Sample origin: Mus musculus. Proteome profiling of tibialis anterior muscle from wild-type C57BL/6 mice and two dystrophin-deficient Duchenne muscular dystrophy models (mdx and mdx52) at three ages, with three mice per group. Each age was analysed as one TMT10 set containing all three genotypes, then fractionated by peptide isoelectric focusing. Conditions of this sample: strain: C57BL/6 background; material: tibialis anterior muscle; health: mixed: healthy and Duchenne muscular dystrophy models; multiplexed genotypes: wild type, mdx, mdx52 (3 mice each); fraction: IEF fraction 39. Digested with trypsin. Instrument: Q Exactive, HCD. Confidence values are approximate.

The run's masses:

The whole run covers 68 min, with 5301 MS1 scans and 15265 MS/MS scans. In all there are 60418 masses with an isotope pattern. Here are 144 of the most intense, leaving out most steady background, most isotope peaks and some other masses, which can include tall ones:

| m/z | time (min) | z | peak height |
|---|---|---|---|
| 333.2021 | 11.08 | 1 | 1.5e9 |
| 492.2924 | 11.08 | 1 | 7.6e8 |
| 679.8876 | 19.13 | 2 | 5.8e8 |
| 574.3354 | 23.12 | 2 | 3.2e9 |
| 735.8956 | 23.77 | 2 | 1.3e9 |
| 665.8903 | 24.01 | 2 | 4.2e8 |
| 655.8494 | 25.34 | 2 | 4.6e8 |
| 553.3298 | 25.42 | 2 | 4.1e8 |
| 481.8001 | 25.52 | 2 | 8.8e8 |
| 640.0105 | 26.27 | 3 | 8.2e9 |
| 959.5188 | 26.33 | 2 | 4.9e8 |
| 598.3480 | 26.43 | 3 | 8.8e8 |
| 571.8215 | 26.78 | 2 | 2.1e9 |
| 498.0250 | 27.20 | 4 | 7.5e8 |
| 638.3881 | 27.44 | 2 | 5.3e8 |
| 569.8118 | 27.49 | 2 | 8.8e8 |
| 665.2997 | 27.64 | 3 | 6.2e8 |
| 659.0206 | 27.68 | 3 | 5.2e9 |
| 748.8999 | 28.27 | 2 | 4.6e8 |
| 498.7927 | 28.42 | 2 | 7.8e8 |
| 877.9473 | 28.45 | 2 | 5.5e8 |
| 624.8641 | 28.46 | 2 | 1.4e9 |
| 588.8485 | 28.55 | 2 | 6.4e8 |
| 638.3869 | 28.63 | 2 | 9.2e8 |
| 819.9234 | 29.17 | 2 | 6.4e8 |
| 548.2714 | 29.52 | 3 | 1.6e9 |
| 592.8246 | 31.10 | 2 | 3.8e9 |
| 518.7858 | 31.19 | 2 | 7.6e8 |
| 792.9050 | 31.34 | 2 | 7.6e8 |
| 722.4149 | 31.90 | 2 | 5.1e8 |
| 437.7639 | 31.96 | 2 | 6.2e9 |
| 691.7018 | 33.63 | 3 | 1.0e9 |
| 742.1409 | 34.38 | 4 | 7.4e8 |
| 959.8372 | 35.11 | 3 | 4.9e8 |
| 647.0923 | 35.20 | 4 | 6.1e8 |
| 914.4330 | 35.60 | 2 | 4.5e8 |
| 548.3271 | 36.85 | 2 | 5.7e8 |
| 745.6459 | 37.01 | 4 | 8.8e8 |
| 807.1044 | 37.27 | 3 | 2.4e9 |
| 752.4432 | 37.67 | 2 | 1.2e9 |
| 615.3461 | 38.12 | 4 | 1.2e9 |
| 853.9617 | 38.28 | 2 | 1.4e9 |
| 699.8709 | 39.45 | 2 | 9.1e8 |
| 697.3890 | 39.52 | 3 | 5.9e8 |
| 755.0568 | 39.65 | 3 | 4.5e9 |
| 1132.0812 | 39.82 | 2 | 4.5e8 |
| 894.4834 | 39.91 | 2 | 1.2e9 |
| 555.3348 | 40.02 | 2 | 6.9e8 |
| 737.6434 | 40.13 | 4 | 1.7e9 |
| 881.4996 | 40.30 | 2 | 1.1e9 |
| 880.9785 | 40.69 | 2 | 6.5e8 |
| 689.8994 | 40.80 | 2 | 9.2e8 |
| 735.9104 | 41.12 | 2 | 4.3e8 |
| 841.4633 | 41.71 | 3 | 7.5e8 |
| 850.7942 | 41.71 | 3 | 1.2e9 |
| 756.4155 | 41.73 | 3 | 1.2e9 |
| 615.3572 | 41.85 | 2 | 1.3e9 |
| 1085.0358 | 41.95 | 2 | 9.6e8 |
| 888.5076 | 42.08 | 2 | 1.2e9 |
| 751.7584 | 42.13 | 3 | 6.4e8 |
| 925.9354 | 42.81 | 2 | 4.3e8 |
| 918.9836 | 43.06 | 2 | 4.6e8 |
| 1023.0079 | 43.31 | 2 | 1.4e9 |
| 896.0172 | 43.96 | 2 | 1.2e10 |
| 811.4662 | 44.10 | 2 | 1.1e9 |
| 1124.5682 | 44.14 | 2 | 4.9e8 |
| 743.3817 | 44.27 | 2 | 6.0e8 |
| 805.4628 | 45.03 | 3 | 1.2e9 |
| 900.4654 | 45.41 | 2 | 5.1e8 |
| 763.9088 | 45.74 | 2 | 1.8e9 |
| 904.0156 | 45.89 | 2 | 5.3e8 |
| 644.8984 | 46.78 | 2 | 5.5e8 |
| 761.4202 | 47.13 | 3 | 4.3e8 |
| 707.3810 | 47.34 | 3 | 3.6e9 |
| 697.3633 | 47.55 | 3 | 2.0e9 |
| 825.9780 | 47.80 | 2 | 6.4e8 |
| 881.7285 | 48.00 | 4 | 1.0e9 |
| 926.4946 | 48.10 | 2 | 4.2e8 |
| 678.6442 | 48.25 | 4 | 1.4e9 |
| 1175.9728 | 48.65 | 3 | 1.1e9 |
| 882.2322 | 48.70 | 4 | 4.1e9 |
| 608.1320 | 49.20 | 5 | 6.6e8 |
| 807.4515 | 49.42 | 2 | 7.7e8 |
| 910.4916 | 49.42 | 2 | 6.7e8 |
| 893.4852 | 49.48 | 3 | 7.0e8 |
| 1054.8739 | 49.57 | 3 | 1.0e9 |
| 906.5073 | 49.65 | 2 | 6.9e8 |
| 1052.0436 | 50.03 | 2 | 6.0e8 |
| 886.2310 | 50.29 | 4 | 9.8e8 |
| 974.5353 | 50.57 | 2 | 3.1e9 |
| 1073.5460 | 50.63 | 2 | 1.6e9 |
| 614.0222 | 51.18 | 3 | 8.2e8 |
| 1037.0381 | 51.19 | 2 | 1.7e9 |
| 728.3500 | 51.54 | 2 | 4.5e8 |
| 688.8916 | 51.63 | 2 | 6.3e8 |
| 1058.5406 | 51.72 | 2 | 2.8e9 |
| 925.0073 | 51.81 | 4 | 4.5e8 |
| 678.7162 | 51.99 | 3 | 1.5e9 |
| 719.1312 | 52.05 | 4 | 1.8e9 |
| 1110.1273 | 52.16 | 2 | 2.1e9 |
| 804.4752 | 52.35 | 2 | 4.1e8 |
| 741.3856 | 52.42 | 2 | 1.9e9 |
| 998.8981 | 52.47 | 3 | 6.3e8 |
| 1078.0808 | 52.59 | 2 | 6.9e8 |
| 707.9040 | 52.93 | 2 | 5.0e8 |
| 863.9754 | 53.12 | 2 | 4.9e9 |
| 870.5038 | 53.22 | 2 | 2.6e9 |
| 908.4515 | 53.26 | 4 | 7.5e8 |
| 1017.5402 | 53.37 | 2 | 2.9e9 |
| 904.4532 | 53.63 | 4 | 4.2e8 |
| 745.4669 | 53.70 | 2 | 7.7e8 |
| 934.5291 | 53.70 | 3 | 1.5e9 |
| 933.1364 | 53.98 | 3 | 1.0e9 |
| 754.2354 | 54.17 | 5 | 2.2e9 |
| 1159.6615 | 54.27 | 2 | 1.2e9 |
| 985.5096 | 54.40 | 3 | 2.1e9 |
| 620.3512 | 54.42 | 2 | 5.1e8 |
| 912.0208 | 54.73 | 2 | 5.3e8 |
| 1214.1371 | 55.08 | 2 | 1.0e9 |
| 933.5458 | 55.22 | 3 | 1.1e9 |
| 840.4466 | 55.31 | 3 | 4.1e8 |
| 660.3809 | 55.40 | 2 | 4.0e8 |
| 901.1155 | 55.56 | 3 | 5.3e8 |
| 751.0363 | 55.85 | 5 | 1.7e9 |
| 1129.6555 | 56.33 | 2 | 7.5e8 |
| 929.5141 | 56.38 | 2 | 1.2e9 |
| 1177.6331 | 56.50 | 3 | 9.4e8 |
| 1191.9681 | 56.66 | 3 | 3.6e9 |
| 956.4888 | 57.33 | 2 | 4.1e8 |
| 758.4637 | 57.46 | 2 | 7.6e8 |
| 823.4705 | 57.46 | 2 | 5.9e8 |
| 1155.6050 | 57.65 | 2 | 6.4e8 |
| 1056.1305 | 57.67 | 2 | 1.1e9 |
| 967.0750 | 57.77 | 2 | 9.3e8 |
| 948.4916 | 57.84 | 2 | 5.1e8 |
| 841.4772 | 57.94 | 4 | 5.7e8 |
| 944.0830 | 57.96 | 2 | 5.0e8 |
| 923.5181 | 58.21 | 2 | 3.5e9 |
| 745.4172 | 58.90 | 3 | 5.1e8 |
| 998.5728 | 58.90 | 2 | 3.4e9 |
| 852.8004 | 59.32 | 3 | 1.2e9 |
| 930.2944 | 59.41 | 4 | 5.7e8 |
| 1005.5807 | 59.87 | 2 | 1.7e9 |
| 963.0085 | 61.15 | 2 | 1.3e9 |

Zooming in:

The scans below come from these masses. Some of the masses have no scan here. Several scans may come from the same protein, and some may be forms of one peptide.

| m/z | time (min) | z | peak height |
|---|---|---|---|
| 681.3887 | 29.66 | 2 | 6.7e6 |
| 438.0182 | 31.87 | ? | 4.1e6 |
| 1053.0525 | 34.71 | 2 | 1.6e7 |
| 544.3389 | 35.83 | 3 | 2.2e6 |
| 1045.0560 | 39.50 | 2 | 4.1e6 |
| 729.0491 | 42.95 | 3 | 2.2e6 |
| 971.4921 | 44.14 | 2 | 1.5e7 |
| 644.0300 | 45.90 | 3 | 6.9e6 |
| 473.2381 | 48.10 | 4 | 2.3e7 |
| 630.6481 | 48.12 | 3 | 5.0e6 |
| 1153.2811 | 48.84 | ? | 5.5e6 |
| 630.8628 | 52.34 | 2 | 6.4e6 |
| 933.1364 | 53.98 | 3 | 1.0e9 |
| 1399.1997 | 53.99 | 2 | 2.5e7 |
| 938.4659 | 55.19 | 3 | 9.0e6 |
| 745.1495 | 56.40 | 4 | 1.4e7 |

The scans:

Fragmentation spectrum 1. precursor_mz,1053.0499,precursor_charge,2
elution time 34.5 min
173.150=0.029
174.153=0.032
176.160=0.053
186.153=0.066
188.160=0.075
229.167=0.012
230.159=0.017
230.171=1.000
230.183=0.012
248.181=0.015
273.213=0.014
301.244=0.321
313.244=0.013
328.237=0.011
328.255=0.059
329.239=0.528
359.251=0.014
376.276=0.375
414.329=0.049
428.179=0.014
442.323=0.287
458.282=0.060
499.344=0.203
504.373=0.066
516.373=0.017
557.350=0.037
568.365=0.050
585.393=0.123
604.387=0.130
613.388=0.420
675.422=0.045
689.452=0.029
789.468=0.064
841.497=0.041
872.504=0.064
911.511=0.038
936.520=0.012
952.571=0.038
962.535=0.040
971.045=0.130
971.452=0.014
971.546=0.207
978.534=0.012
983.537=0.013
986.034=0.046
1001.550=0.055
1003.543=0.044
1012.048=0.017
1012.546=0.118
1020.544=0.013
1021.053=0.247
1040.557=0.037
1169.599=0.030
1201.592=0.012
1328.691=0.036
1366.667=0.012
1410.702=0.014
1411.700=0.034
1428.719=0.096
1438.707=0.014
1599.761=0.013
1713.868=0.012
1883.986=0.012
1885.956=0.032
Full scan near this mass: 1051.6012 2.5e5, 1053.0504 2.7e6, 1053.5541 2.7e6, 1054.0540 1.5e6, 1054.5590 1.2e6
Proposed peptide: [TMT6plex]-VLGNPSNEEM[Oxidation]NAK[Succinyl]K[TMT6plex]
Confidence: 90%
From: Myosin light chain 1/3, skeletal muscle isoform (Myl1, P05977)
Fragment annotation: 376.28 [y1 +K[TMT6plex]], 604.39 [y2 +K[Succinyl]], 675.42 [y3 +A], 789.47 [y4 +N], 329.24 [b1 +[TMT6plex]-V], 442.32 [b2 +L], 499.34 [b3 +G], 613.39 [b4 +N], 911.51 [b7 +PSN], 1040.56 [b8 +E], 1169.60 [b9 +E], 359.25 [y1-17], 872.50 [y5-64], 1001.55 [y6-64], 1428.72 [y10-64], 301.24 [a1], 414.33 [a2], 585.39 [a4], 1021.05 [p-64^2], 428.18 [internal PSNE], 230.17 [whole tag]

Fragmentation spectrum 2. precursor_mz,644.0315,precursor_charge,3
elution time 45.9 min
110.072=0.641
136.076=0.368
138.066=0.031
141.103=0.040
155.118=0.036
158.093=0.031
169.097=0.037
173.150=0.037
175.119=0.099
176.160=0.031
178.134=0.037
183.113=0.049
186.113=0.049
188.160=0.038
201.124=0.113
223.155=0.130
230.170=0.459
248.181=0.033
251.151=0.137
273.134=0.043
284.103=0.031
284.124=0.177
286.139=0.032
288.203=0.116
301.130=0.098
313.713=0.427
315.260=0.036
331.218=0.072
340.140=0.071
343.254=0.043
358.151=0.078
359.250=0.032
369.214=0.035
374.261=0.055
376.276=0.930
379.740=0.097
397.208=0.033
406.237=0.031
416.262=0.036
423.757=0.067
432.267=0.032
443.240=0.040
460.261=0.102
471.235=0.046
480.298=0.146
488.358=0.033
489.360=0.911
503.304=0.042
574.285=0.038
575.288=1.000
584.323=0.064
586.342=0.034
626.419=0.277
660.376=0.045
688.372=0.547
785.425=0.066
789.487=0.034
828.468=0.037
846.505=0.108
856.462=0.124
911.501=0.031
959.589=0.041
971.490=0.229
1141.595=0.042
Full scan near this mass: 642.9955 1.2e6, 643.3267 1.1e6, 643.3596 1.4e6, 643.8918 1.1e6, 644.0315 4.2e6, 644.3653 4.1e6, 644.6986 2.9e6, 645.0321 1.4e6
Proposed peptide: [TMT6plex]-TEDLPAN[Deamidated]LGYHLK[TMT6plex]
Confidence: 99%
From: AMP deaminase 1 (Ampd1, Q3V1D3)
Fragment annotation: 376.28 [y1 +K[TMT6plex]], 489.36 [y2 +L], 626.42 [y3 +H], 313.71 [y3^2], 789.49 [y4 +Y], 846.51 [y5 +G], 423.76 [y5^2], 959.59 [y6 +L], 480.30 [y6^2], 331.22 [b1 +[TMT6plex]-T], 460.26 [b2 +E], 575.29 [b3 +D], 688.37 [b4 +L], 785.43 [b5 +P], 856.46 [b6 +A], 971.49 [b7 +N[Deamidated]], 1141.60 [b9 +LG], 359.25 [y1-17], 432.27 [a2], 660.38 [a4], 828.47 [a6], 141.10 [internal PA-28], 169.10 [internal PA], 223.16 [internal HL-28], 251.15 [internal HL], 273.13 [internal YH-28], 284.12 [internal PAN[Deamidated]], 286.14 [internal N[Deamidated]LG], 301.13 [internal YH], 358.15 [internal GYH], 397.21 [internal DLPA], 471.24 [internal LGYH], 110.07 [imm. H], 136.08 [imm. Y], 230.17 [whole tag]

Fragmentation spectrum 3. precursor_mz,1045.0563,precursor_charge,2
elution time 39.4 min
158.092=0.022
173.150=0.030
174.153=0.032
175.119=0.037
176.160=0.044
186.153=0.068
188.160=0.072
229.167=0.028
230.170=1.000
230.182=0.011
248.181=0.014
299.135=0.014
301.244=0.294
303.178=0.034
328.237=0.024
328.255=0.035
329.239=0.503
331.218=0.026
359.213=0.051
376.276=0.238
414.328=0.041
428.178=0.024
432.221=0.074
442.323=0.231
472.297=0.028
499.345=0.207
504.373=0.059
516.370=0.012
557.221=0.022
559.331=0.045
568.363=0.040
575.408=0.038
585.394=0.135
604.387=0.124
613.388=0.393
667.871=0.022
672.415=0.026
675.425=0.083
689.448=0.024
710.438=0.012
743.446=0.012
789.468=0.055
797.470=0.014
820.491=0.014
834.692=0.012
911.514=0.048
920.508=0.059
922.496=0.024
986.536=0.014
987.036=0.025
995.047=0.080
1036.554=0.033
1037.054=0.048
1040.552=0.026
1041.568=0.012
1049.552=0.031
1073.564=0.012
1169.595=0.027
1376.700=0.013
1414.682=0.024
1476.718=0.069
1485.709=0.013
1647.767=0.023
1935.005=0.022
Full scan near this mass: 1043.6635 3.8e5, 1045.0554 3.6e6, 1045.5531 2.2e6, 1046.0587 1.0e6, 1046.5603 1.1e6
Against scan 1, this peptide measures about 15.99 Da lighter. Shared peaks include scan 1's b4, b7, b8, b9, y1, y2, y3 and y4.
Proposed peptide: [TMT6plex]-VLGNPSNEEMNAK[Succinyl]K[TMT6plex]
Confidence: 90%
From: Myosin light chain 1/3, skeletal muscle isoform (Myl1, P05977)
Fragment annotation: 376.28 [y1 +K[TMT6plex]], 604.39 [y2 +K[Succinyl]], 675.43 [y3 +A], 789.47 [y4 +N], 920.51 [y5 +M], 1049.55 [y6 +E], 1476.72 [y10], 329.24 [b1 +[TMT6plex]-V], 442.32 [b2 +L], 499.35 [b3 +G], 613.39 [b4 +N], 710.44 [b5 +P], 797.47 [b6 +S], 911.51 [b7 +N], 1040.55 [b8 +E], 1169.60 [b9 +E], 1414.68 [b11 +MN], 1485.71 [b12 +A], 301.24 [a1], 414.33 [a2], 585.39 [a4], 299.14 [internal NPS], 428.18 [internal PSNE], 557.22 [internal PSNEE], 230.17 [whole tag]

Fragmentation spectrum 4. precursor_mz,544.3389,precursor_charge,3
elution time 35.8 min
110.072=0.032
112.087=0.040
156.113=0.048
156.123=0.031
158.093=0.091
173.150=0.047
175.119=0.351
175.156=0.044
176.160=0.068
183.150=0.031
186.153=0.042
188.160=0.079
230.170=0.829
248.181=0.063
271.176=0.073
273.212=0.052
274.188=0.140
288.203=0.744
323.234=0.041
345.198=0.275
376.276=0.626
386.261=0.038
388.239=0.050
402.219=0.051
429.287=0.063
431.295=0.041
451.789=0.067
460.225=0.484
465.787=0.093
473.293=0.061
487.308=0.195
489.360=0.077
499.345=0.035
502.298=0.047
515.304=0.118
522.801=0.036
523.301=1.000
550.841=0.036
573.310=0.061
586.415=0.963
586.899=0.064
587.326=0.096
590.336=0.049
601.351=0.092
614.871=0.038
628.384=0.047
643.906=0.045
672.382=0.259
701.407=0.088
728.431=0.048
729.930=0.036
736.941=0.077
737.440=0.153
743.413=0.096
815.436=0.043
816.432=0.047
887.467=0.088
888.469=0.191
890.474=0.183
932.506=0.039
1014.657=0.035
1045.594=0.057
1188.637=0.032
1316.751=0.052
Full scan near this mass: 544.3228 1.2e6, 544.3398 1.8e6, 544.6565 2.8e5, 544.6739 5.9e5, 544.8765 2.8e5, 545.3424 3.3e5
Proposed peptide: [TMT6plex]-DDLK[TMT6plex]DPIK[TMT6plex]
Confidence: 99%
From: Kinesin-like protein KIF16B (Kif16b, B1AVY7)
Fragment annotation: 376.28 [y1 +K[TMT6plex]], 489.36 [y2 +I], 586.42 [y3 +P], 643.91 [y7^2], 345.20 [b1 +[TMT6plex]-D], 460.23 [b2 +D], 573.31 [b3 +L], 465.79 [b4^2 +K[TMT6plex]], 1045.59 [b5 +D], 523.30 [b5^2], 701.41 [internal DLK[TMT6plex]D], 230.17 [whole tag]

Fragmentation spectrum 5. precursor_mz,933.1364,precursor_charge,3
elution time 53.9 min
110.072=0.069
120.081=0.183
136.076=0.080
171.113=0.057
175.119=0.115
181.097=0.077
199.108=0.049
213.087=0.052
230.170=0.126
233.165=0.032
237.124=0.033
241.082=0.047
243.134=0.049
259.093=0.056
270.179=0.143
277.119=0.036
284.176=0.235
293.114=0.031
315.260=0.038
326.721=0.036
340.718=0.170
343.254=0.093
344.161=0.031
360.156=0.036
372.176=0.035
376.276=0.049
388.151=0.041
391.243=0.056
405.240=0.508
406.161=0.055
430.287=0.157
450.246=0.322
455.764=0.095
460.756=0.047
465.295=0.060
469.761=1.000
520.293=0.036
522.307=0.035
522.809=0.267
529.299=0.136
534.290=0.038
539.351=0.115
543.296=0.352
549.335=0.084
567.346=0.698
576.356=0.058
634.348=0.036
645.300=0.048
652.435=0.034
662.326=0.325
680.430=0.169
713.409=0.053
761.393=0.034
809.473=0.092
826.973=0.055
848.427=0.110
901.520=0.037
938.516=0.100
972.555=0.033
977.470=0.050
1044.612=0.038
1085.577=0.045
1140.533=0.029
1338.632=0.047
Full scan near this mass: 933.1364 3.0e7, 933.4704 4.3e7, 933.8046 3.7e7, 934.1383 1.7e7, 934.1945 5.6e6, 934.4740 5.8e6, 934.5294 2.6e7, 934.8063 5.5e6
Proposed peptide: [TMT6plex]-LSHIEEFISSSPTYESVPDFQR
Confidence: 99%
From: AMP deaminase 1 (Ampd1, Q3V1D3)
Fragment annotation: 175.12 [y1 +R], 450.25 [y3 +FQ], 662.33 [y5 +PD], 761.39 [y6 +V], 848.43 [y7 +S], 977.47 [y8 +E], 1140.53 [y9 +Y], 1338.63 [y11 +PT], 343.25 [b1 +[TMT6plex]-L], 430.29 [b2 +S], 567.35 [b3 +H], 284.18 [b3^2], 680.43 [b4 +I], 340.72 [b4^2], 809.47 [b5 +E], 405.24 [b5^2], 938.52 [b6 +E], 469.76 [b6^2], 1085.58 [b7 +F], 543.30 [b7^2], 645.30 [y5-17], 549.34 [b3-18], 460.76 [b6-18^2], 534.29 [b7-18^2], 634.35 [b9-18^2], 315.26 [a1], 539.35 [a3], 652.44 [a4], 171.11 [internal PT-28], 181.10 [internal PT-18], 199.11 [internal PT], 213.09 [internal PD], 241.08 [internal EE-18], 243.13 [internal IE], 259.09 [internal EE], 277.12 [internal EF], 293.11 [internal YE], 360.16 [internal PDF], 372.18 [internal IEE], 388.15 [internal EEF-18], 406.16 [internal EEF], 110.07 [imm. H], 120.08 [imm. F], 136.08 [imm. Y], 230.17 [whole tag]

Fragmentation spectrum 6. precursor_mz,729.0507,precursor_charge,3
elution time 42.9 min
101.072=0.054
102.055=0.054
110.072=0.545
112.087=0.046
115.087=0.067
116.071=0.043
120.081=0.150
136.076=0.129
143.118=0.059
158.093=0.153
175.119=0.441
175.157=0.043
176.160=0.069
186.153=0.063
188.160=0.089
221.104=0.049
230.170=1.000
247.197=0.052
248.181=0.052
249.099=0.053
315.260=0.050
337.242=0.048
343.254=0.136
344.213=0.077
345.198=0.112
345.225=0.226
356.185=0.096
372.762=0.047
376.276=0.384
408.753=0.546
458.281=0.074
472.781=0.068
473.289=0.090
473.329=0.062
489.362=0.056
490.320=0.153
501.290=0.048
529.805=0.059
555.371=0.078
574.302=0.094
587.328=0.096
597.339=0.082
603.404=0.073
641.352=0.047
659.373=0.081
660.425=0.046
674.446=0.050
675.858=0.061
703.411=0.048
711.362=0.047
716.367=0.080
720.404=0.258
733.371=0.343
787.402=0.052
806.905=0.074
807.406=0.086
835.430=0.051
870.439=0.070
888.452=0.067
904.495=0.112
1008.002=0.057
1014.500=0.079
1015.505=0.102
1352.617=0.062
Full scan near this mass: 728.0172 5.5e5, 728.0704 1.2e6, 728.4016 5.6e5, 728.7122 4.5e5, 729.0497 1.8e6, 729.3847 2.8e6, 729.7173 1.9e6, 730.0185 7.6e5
Proposed peptide: [TMT6plex]-NK[TMT6plex]DQGGYEDFVEGLR
Confidence: 99%
From: Myosin light chain 1/3, skeletal muscle isoform (Myl1, P05977)
Fragment annotation: 175.12 [y1 +R], 345.23 [y3 +GL], 720.40 [y6 +FVE], 835.43 [y7 +D], 344.21 [b1 +[TMT6plex]-N], 408.75 [b3^2 +K[TMT6plex]D], 472.78 [b4^2 +Q], 501.29 [b5^2 +G], 529.81 [b6^2 +G], 675.86 [b8^2 +YE], 733.37 [b9^2 +D], 806.91 [b10^2 +F], 158.09 [y1-17], 1352.62 [y12-17], 101.07 [imm. Q], 102.06 [imm. E], 112.09 [imm. R-17], 120.08 [imm. F], 136.08 [imm. Y], 230.17 [whole tag], 807.41 [b10^2 isotope]

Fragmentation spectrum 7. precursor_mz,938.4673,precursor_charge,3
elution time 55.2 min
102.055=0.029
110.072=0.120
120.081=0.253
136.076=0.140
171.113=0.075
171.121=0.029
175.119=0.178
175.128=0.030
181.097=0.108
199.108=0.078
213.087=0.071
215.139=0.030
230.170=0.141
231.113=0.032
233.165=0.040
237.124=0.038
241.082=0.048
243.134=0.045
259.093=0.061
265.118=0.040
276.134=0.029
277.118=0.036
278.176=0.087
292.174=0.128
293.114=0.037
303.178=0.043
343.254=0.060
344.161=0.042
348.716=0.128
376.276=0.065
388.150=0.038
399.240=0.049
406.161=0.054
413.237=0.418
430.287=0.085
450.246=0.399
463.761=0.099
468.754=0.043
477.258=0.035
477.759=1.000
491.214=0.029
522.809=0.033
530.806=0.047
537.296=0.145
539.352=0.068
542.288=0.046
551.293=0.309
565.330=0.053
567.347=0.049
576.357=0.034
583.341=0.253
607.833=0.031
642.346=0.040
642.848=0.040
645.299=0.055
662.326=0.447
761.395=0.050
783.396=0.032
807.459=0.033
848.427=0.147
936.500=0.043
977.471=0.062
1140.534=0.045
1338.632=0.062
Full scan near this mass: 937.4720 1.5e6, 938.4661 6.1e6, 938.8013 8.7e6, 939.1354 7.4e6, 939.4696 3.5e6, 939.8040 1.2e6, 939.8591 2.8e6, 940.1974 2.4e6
Compared with scan 5, this peptide measures about 15.99 Da heavier. Shared peaks include scan 5's y1, y3, y5, y6, y7, y8, y9 and y11. Moved by the same mass, divided by the ion's charge: scan 5's b3 to 583.34, b3^2 to 292.17, b4^2 to 348.72, b5^2 to 413.24, b6^2 to 477.76.
Proposed peptide: [TMT6plex]-LSH[Oxidation]IEEFISSSPTYESVPDFQR
Confidence: 90%
From: AMP deaminase 1 (Ampd1, Q3V1D3)
Fragment annotation: 175.12 [y1 +R], 303.18 [y2 +Q], 450.25 [y3 +F], 662.33 [y5 +PD], 761.40 [y6 +V], 848.43 [y7 +S], 977.47 [y8 +E], 1140.53 [y9 +Y], 1338.63 [y11 +PT], 343.25 [b1 +[TMT6plex]-L], 430.29 [b2 +S], 583.34 [b3 +H[Oxidation]], 292.17 [b3^2], 348.72 [b4^2 +I], 413.24 [b5^2 +E], 477.76 [b6^2 +E], 551.29 [b7^2 +F], 607.83 [b8^2 +I], 645.30 [y5-17], 565.33 [b3-18], 807.46 [b5-18], 936.50 [b6-18], 468.75 [b6-18^2], 542.29 [b7-18^2], 642.35 [b9-18^2], 171.11 [internal PT-28], 181.10 [internal PT-18], 199.11 [internal PT], 213.09 [internal PD], 215.14 [internal IE-28], 237.12 [internal TY-28], 241.08 [internal EE-18], 243.13 [internal IE], 259.09 [internal EE], 265.12 [internal TY], 276.13 [internal FQ], 277.12 [internal EF], 293.11 [internal YE], 388.15 [internal EEF-18], 406.16 [internal EEF], 491.21 [internal PTYE], 102.06 [imm. E], 110.07 [imm. H], 120.08 [imm. F], 136.08 [imm. Y], 230.17 [whole tag], 642.85 [b9-18^2 isotope]

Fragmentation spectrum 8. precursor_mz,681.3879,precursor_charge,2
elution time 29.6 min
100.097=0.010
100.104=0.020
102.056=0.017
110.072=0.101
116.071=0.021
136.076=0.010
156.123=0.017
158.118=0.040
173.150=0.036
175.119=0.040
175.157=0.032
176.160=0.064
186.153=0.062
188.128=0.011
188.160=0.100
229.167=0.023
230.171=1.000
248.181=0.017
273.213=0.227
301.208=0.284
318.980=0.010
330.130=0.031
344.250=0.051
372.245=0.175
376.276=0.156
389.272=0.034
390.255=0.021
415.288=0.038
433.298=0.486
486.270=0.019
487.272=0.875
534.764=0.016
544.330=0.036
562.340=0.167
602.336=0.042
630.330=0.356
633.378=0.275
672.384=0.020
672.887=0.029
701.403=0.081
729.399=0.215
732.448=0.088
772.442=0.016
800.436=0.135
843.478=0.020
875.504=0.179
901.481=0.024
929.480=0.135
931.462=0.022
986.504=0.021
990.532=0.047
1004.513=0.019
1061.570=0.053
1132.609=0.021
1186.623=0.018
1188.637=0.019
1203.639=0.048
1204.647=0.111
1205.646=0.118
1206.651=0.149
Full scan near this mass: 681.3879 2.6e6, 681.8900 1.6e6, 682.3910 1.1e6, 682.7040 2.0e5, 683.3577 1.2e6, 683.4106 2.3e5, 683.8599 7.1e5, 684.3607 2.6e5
Proposed peptide: [TMT6plex]-AADE[Methyl]VAEGK[TMT6plex]
Confidence: 90%
From: Fumarate hydratase, mitochondrial (Fh, P97807)
Fragment annotation: 376.28 [y1 +K[TMT6plex]], 433.30 [y2 +G], 562.34 [y3 +E], 633.38 [y4 +A], 732.45 [y5 +V], 875.50 [y6 +E[Methyl]], 990.53 [y7 +D], 1061.57 [y8 +A], 301.21 [b1 +[TMT6plex]-A], 372.25 [b2 +A], 487.27 [b3 +D], 630.33 [b4 +E[Methyl]], 729.40 [b5 +V], 800.44 [b6 +A], 929.48 [b7 +E], 986.50 [b8 +G], 415.29 [y2-18], 544.33 [y3-18], 273.21 [a1], 344.25 [a2], 602.34 [a4], 701.40 [a5], 772.44 [a6], 901.48 [a7], 672.38 [p-18^2], 330.13 [internal ADE[Methyl]], 102.06 [imm. E], 230.17 [whole tag], 672.89 [p-18^2 isotope]

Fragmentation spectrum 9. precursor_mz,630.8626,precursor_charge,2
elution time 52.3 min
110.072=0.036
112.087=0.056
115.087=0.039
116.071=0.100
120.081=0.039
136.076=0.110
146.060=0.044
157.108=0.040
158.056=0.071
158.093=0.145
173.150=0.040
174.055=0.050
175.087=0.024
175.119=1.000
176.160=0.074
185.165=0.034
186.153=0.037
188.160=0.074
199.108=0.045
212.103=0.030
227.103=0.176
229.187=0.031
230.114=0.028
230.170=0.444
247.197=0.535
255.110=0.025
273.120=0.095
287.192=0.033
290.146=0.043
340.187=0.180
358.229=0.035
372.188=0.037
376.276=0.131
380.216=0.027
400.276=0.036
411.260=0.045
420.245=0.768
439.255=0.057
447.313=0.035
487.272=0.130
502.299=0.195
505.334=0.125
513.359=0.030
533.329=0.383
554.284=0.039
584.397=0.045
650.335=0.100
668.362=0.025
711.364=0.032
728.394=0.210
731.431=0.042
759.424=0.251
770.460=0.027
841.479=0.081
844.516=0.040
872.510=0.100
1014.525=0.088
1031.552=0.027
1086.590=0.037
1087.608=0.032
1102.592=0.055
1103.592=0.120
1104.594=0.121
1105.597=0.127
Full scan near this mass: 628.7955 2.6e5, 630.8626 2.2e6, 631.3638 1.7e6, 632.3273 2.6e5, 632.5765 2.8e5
Proposed peptide: [TMT6plex]-W[Trp->Kynurenin]LPELVDR
Confidence: 90%
From: Methylmalonate-semialdehyde/malonate-semialdehyde dehydrogenase [acylating], mitochondrial (Aldh6a1, Q9EQ20)
Fragment annotation: 175.12 [y1 +R], 290.15 [y2 +D], 502.30 [y4 +LV], 728.39 [y6 +PE], 841.48 [y7 +L], 420.25 [b1 +[TMT6plex]-W[Trp->Kynurenin]], 533.33 [b2 +L], 759.42 [b4 +PE], 872.51 [b5 +L], 157.11 [y1-18], 158.09 [y1-17], 273.12 [y2-17], 372.19 [y3-17], 711.36 [y6-17], 505.33 [a2], 731.43 [a4], 844.52 [a5], 199.11 [internal PE-28], 227.10 [internal PE], 340.19 [internal LPE], 439.26 [internal PELV], 554.28 [internal PELVD], 112.09 [imm. R-17], 230.17 [whole tag]

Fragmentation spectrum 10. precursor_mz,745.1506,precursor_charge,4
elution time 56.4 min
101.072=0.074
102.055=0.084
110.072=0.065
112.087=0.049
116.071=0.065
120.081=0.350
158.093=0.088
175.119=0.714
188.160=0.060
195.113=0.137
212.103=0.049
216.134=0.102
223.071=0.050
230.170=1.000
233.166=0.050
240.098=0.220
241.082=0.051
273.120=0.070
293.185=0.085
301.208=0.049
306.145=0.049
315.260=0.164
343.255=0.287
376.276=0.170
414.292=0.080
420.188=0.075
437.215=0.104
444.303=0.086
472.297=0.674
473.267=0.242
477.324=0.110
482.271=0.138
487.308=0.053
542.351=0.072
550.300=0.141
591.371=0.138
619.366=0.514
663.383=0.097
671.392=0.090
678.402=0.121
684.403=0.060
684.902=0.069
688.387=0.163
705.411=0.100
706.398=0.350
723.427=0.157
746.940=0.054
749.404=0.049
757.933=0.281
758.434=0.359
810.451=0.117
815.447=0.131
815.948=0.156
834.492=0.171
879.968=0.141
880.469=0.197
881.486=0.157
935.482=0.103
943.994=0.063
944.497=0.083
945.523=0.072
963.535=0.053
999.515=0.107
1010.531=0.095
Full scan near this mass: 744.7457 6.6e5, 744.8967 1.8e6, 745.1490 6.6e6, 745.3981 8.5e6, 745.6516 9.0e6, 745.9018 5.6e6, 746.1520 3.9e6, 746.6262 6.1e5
Proposed peptide: IEFSK[TMT6plex]EQQEDFK[TMT6plex]EAFLLFDR
Confidence: 99%
From: Myosin light chain 1/3, skeletal muscle isoform (Myl1, P05977)
Fragment annotation: 175.12 [y1 +R], 437.22 [y3 +FD], 550.30 [y4 +L], 663.38 [y5 +L], 810.45 [y6 +F], 881.49 [y7 +A], 1010.53 [y8 +E], 684.40 [y9^2 +K[TMT6plex]], 757.93 [y10^2 +F], 815.45 [y11^2 +D], 879.97 [y12^2 +E], 943.99 [y13^2 +Q], 834.49 [b5], 963.54 [b6 +E], 482.27 [b6^2], 158.09 [y1-17], 273.12 [y2-17], 420.19 [y3-17], 935.48 [y13-17^2], 999.52 [y14-17^2], 945.52 [b6-18], 473.27 [b6-18^2], 705.41 [internal FK[TMT6plex]EA], 749.40 [internal EDFK[TMT6plex]], 101.07 [imm. Q], 102.06 [imm. E], 112.09 [imm. R-17], 120.08 [imm. F], 230.17 [whole tag], 684.90 [y9^2 isotope], 758.43 [y10^2 isotope], 815.95 [y11^2 isotope], 880.47 [y12^2 isotope], 944.50 [y13^2 isotope]

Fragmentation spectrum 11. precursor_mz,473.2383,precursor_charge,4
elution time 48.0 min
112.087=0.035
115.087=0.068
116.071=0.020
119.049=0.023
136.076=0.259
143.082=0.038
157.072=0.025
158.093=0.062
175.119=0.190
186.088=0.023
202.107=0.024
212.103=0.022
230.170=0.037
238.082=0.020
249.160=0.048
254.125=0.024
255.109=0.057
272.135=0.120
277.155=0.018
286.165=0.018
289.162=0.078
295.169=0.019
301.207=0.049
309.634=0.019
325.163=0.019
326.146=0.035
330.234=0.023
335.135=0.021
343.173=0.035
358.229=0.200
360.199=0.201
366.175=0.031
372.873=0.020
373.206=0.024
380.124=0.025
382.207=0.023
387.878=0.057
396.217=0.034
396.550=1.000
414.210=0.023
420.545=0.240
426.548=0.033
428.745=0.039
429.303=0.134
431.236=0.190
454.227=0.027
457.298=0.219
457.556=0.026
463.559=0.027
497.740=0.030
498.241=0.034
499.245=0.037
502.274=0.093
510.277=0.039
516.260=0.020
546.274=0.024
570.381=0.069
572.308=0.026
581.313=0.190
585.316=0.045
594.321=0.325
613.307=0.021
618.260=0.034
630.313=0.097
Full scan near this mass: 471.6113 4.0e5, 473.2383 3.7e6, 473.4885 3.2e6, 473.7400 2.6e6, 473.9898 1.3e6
Proposed peptide: [TMT6plex]-AGVIYIYPDEAAANR plus a calcium ion in place of two protons (+37.947 Da), site not determined
Confidence: 90%
From: AMP deaminase 1 (Ampd1, Q3V1D3)
Fragment annotation: 175.12 [y1 +R], 289.16 [y2 +N], 360.20 [y3 +A], 431.24 [y4 +A], 502.27 [y5 +A], 335.14 [y6^2 +E[Cation:Ca]], 301.21 [b1 +[TMT6plex]-A], 358.23 [b2 +G], 457.30 [b3 +V], 570.38 [b4 +I], 158.09 [y1-17], 272.14 [y2-17], 343.17 [y3-17], 414.21 [y4-17], 330.23 [a2], 429.30 [a3], 112.09 [imm. R-17], 136.08 [imm. Y], 230.17 [whole tag]

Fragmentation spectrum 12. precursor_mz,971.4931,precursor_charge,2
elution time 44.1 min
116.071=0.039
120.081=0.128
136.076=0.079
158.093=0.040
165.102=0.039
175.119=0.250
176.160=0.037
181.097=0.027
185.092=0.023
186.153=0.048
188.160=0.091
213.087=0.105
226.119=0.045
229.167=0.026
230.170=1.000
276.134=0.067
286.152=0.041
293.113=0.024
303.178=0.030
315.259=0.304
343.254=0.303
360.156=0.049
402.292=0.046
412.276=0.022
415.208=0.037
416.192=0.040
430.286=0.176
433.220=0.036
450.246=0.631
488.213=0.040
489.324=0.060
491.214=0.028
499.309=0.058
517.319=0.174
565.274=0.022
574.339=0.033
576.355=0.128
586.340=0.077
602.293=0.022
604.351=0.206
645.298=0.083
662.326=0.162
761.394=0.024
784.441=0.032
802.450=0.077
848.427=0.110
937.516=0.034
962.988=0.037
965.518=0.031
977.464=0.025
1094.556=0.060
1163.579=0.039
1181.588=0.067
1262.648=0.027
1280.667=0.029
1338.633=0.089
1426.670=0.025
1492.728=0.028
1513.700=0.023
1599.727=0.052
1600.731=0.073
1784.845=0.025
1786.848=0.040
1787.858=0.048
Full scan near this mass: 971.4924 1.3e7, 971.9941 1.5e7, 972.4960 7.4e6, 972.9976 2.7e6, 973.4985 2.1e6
Relative to scan 5, this peptide measures about 855.42 Da lighter. Recurring here: that scan's b2, y1, y3, y5, y6, y7, y8 and y11.
Proposed peptide: [TMT6plex]-ISSSPTYESVPDFQR
Confidence: 99%
From: AMP deaminase 1 (Ampd1, Q3V1D3)
Fragment annotation: 175.12 [y1 +R], 303.18 [y2 +Q], 450.25 [y3 +F], 565.27 [y4 +D], 662.33 [y5 +P], 761.39 [y6 +V], 848.43 [y7 +S], 977.46 [y8 +E], 1338.63 [y11 +PTY], 1599.73 [y14 +SSS], 343.25 [b1 +[TMT6plex]-I], 430.29 [b2 +S], 517.32 [b3 +S], 604.35 [b4 +S], 802.45 [b6 +PT], 965.52 [b7 +Y], 1094.56 [b8 +E], 1181.59 [b9 +S], 1280.67 [b10 +V], 1492.73 [b12 +PD], 158.09 [y1-17], 286.15 [y2-17], 433.22 [y3-17], 645.30 [y5-17], 412.28 [b2-18], 499.31 [b3-18], 586.34 [b4-18], 784.44 [b6-18], 1163.58 [b9-18], 1262.65 [b10-18], 315.26 [a1], 402.29 [a2], 489.32 [a3], 576.36 [a4], 937.52 [a7], 185.09 [internal SP], 213.09 [internal PD], 276.13 [internal FQ], 293.11 [internal YE], 360.16 [internal PDF], 488.21 [internal PDFQ], 491.21 [internal PTYE], 120.08 [imm. F], 136.08 [imm. Y], 230.17 [whole tag], 1600.73 [y14 isotope]

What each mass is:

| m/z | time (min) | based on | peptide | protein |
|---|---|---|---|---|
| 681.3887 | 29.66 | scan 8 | [TMT6plex]-AADE[Methyl]VAEGK[TMT6plex] | Fh |
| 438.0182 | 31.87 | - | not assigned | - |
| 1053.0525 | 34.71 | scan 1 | [TMT6plex]-VLGNPSNEEM[Oxidation]NAK[Succinyl]K[TMT6plex] | Myl1 |
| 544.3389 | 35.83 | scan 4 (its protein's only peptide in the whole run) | [TMT6plex]-DDLK[TMT6plex]DPIK[TMT6plex] | Kif16b (rests on one peptide) |
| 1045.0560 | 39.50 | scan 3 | [TMT6plex]-VLGNPSNEEMNAK[Succinyl]K[TMT6plex] | Myl1 |
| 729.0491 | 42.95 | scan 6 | [TMT6plex]-NK[TMT6plex]DQGGYEDFVEGLR | Myl1 |
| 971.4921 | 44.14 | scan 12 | [TMT6plex]-ISSSPTYESVPDFQR | Ampd1 |
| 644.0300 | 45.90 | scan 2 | [TMT6plex]-TEDLPAN[Deamidated]LGYHLK[TMT6plex] | Ampd1 |
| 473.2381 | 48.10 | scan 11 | [TMT6plex]-AGVIYIYPDEAAANR plus a calcium ion in place of two protons (+37.947 Da), site not determined | Ampd1 |
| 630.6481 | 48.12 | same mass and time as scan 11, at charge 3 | [TMT6plex]-AGVIYIYPDEAAANR, carrying a calcium ion in place of two protons (+37.947 Da) at an undetermined site | Ampd1 |
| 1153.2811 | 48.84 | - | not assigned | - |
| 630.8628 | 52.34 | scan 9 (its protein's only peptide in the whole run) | [TMT6plex]-W[Trp->Kynurenin]LPELVDR | Aldh6a1 (rests on one peptide) |
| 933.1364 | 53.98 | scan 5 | [TMT6plex]-LSHIEEFISSSPTYESVPDFQR | Ampd1 |
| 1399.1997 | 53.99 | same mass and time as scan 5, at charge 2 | [TMT6plex]-LSHIEEFISSSPTYESVPDFQR | Ampd1 |
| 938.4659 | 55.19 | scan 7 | [TMT6plex]-LSH[Oxidation]IEEFISSSPTYESVPDFQR | Ampd1 |
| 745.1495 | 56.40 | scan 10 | IEFSK[TMT6plex]EQQEDFK[TMT6plex]EAFLLFDR | Myl1 |

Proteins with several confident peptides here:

- Scans 1, 3, 6 and 10: 3 peptides of Myosin light chain 1/3, skeletal muscle isoform (Myl1, P05977). These scans cover residues 39-58, 88-101 and 117-131 of its 188 residues.
- Scans 2, 5, 7, 11 and 12: 4 peptides of AMP deaminase 1 (Ampd1, Q3V1D3). These scans cover residues 94-115, 195-207 and 210-224 of its 745 residues.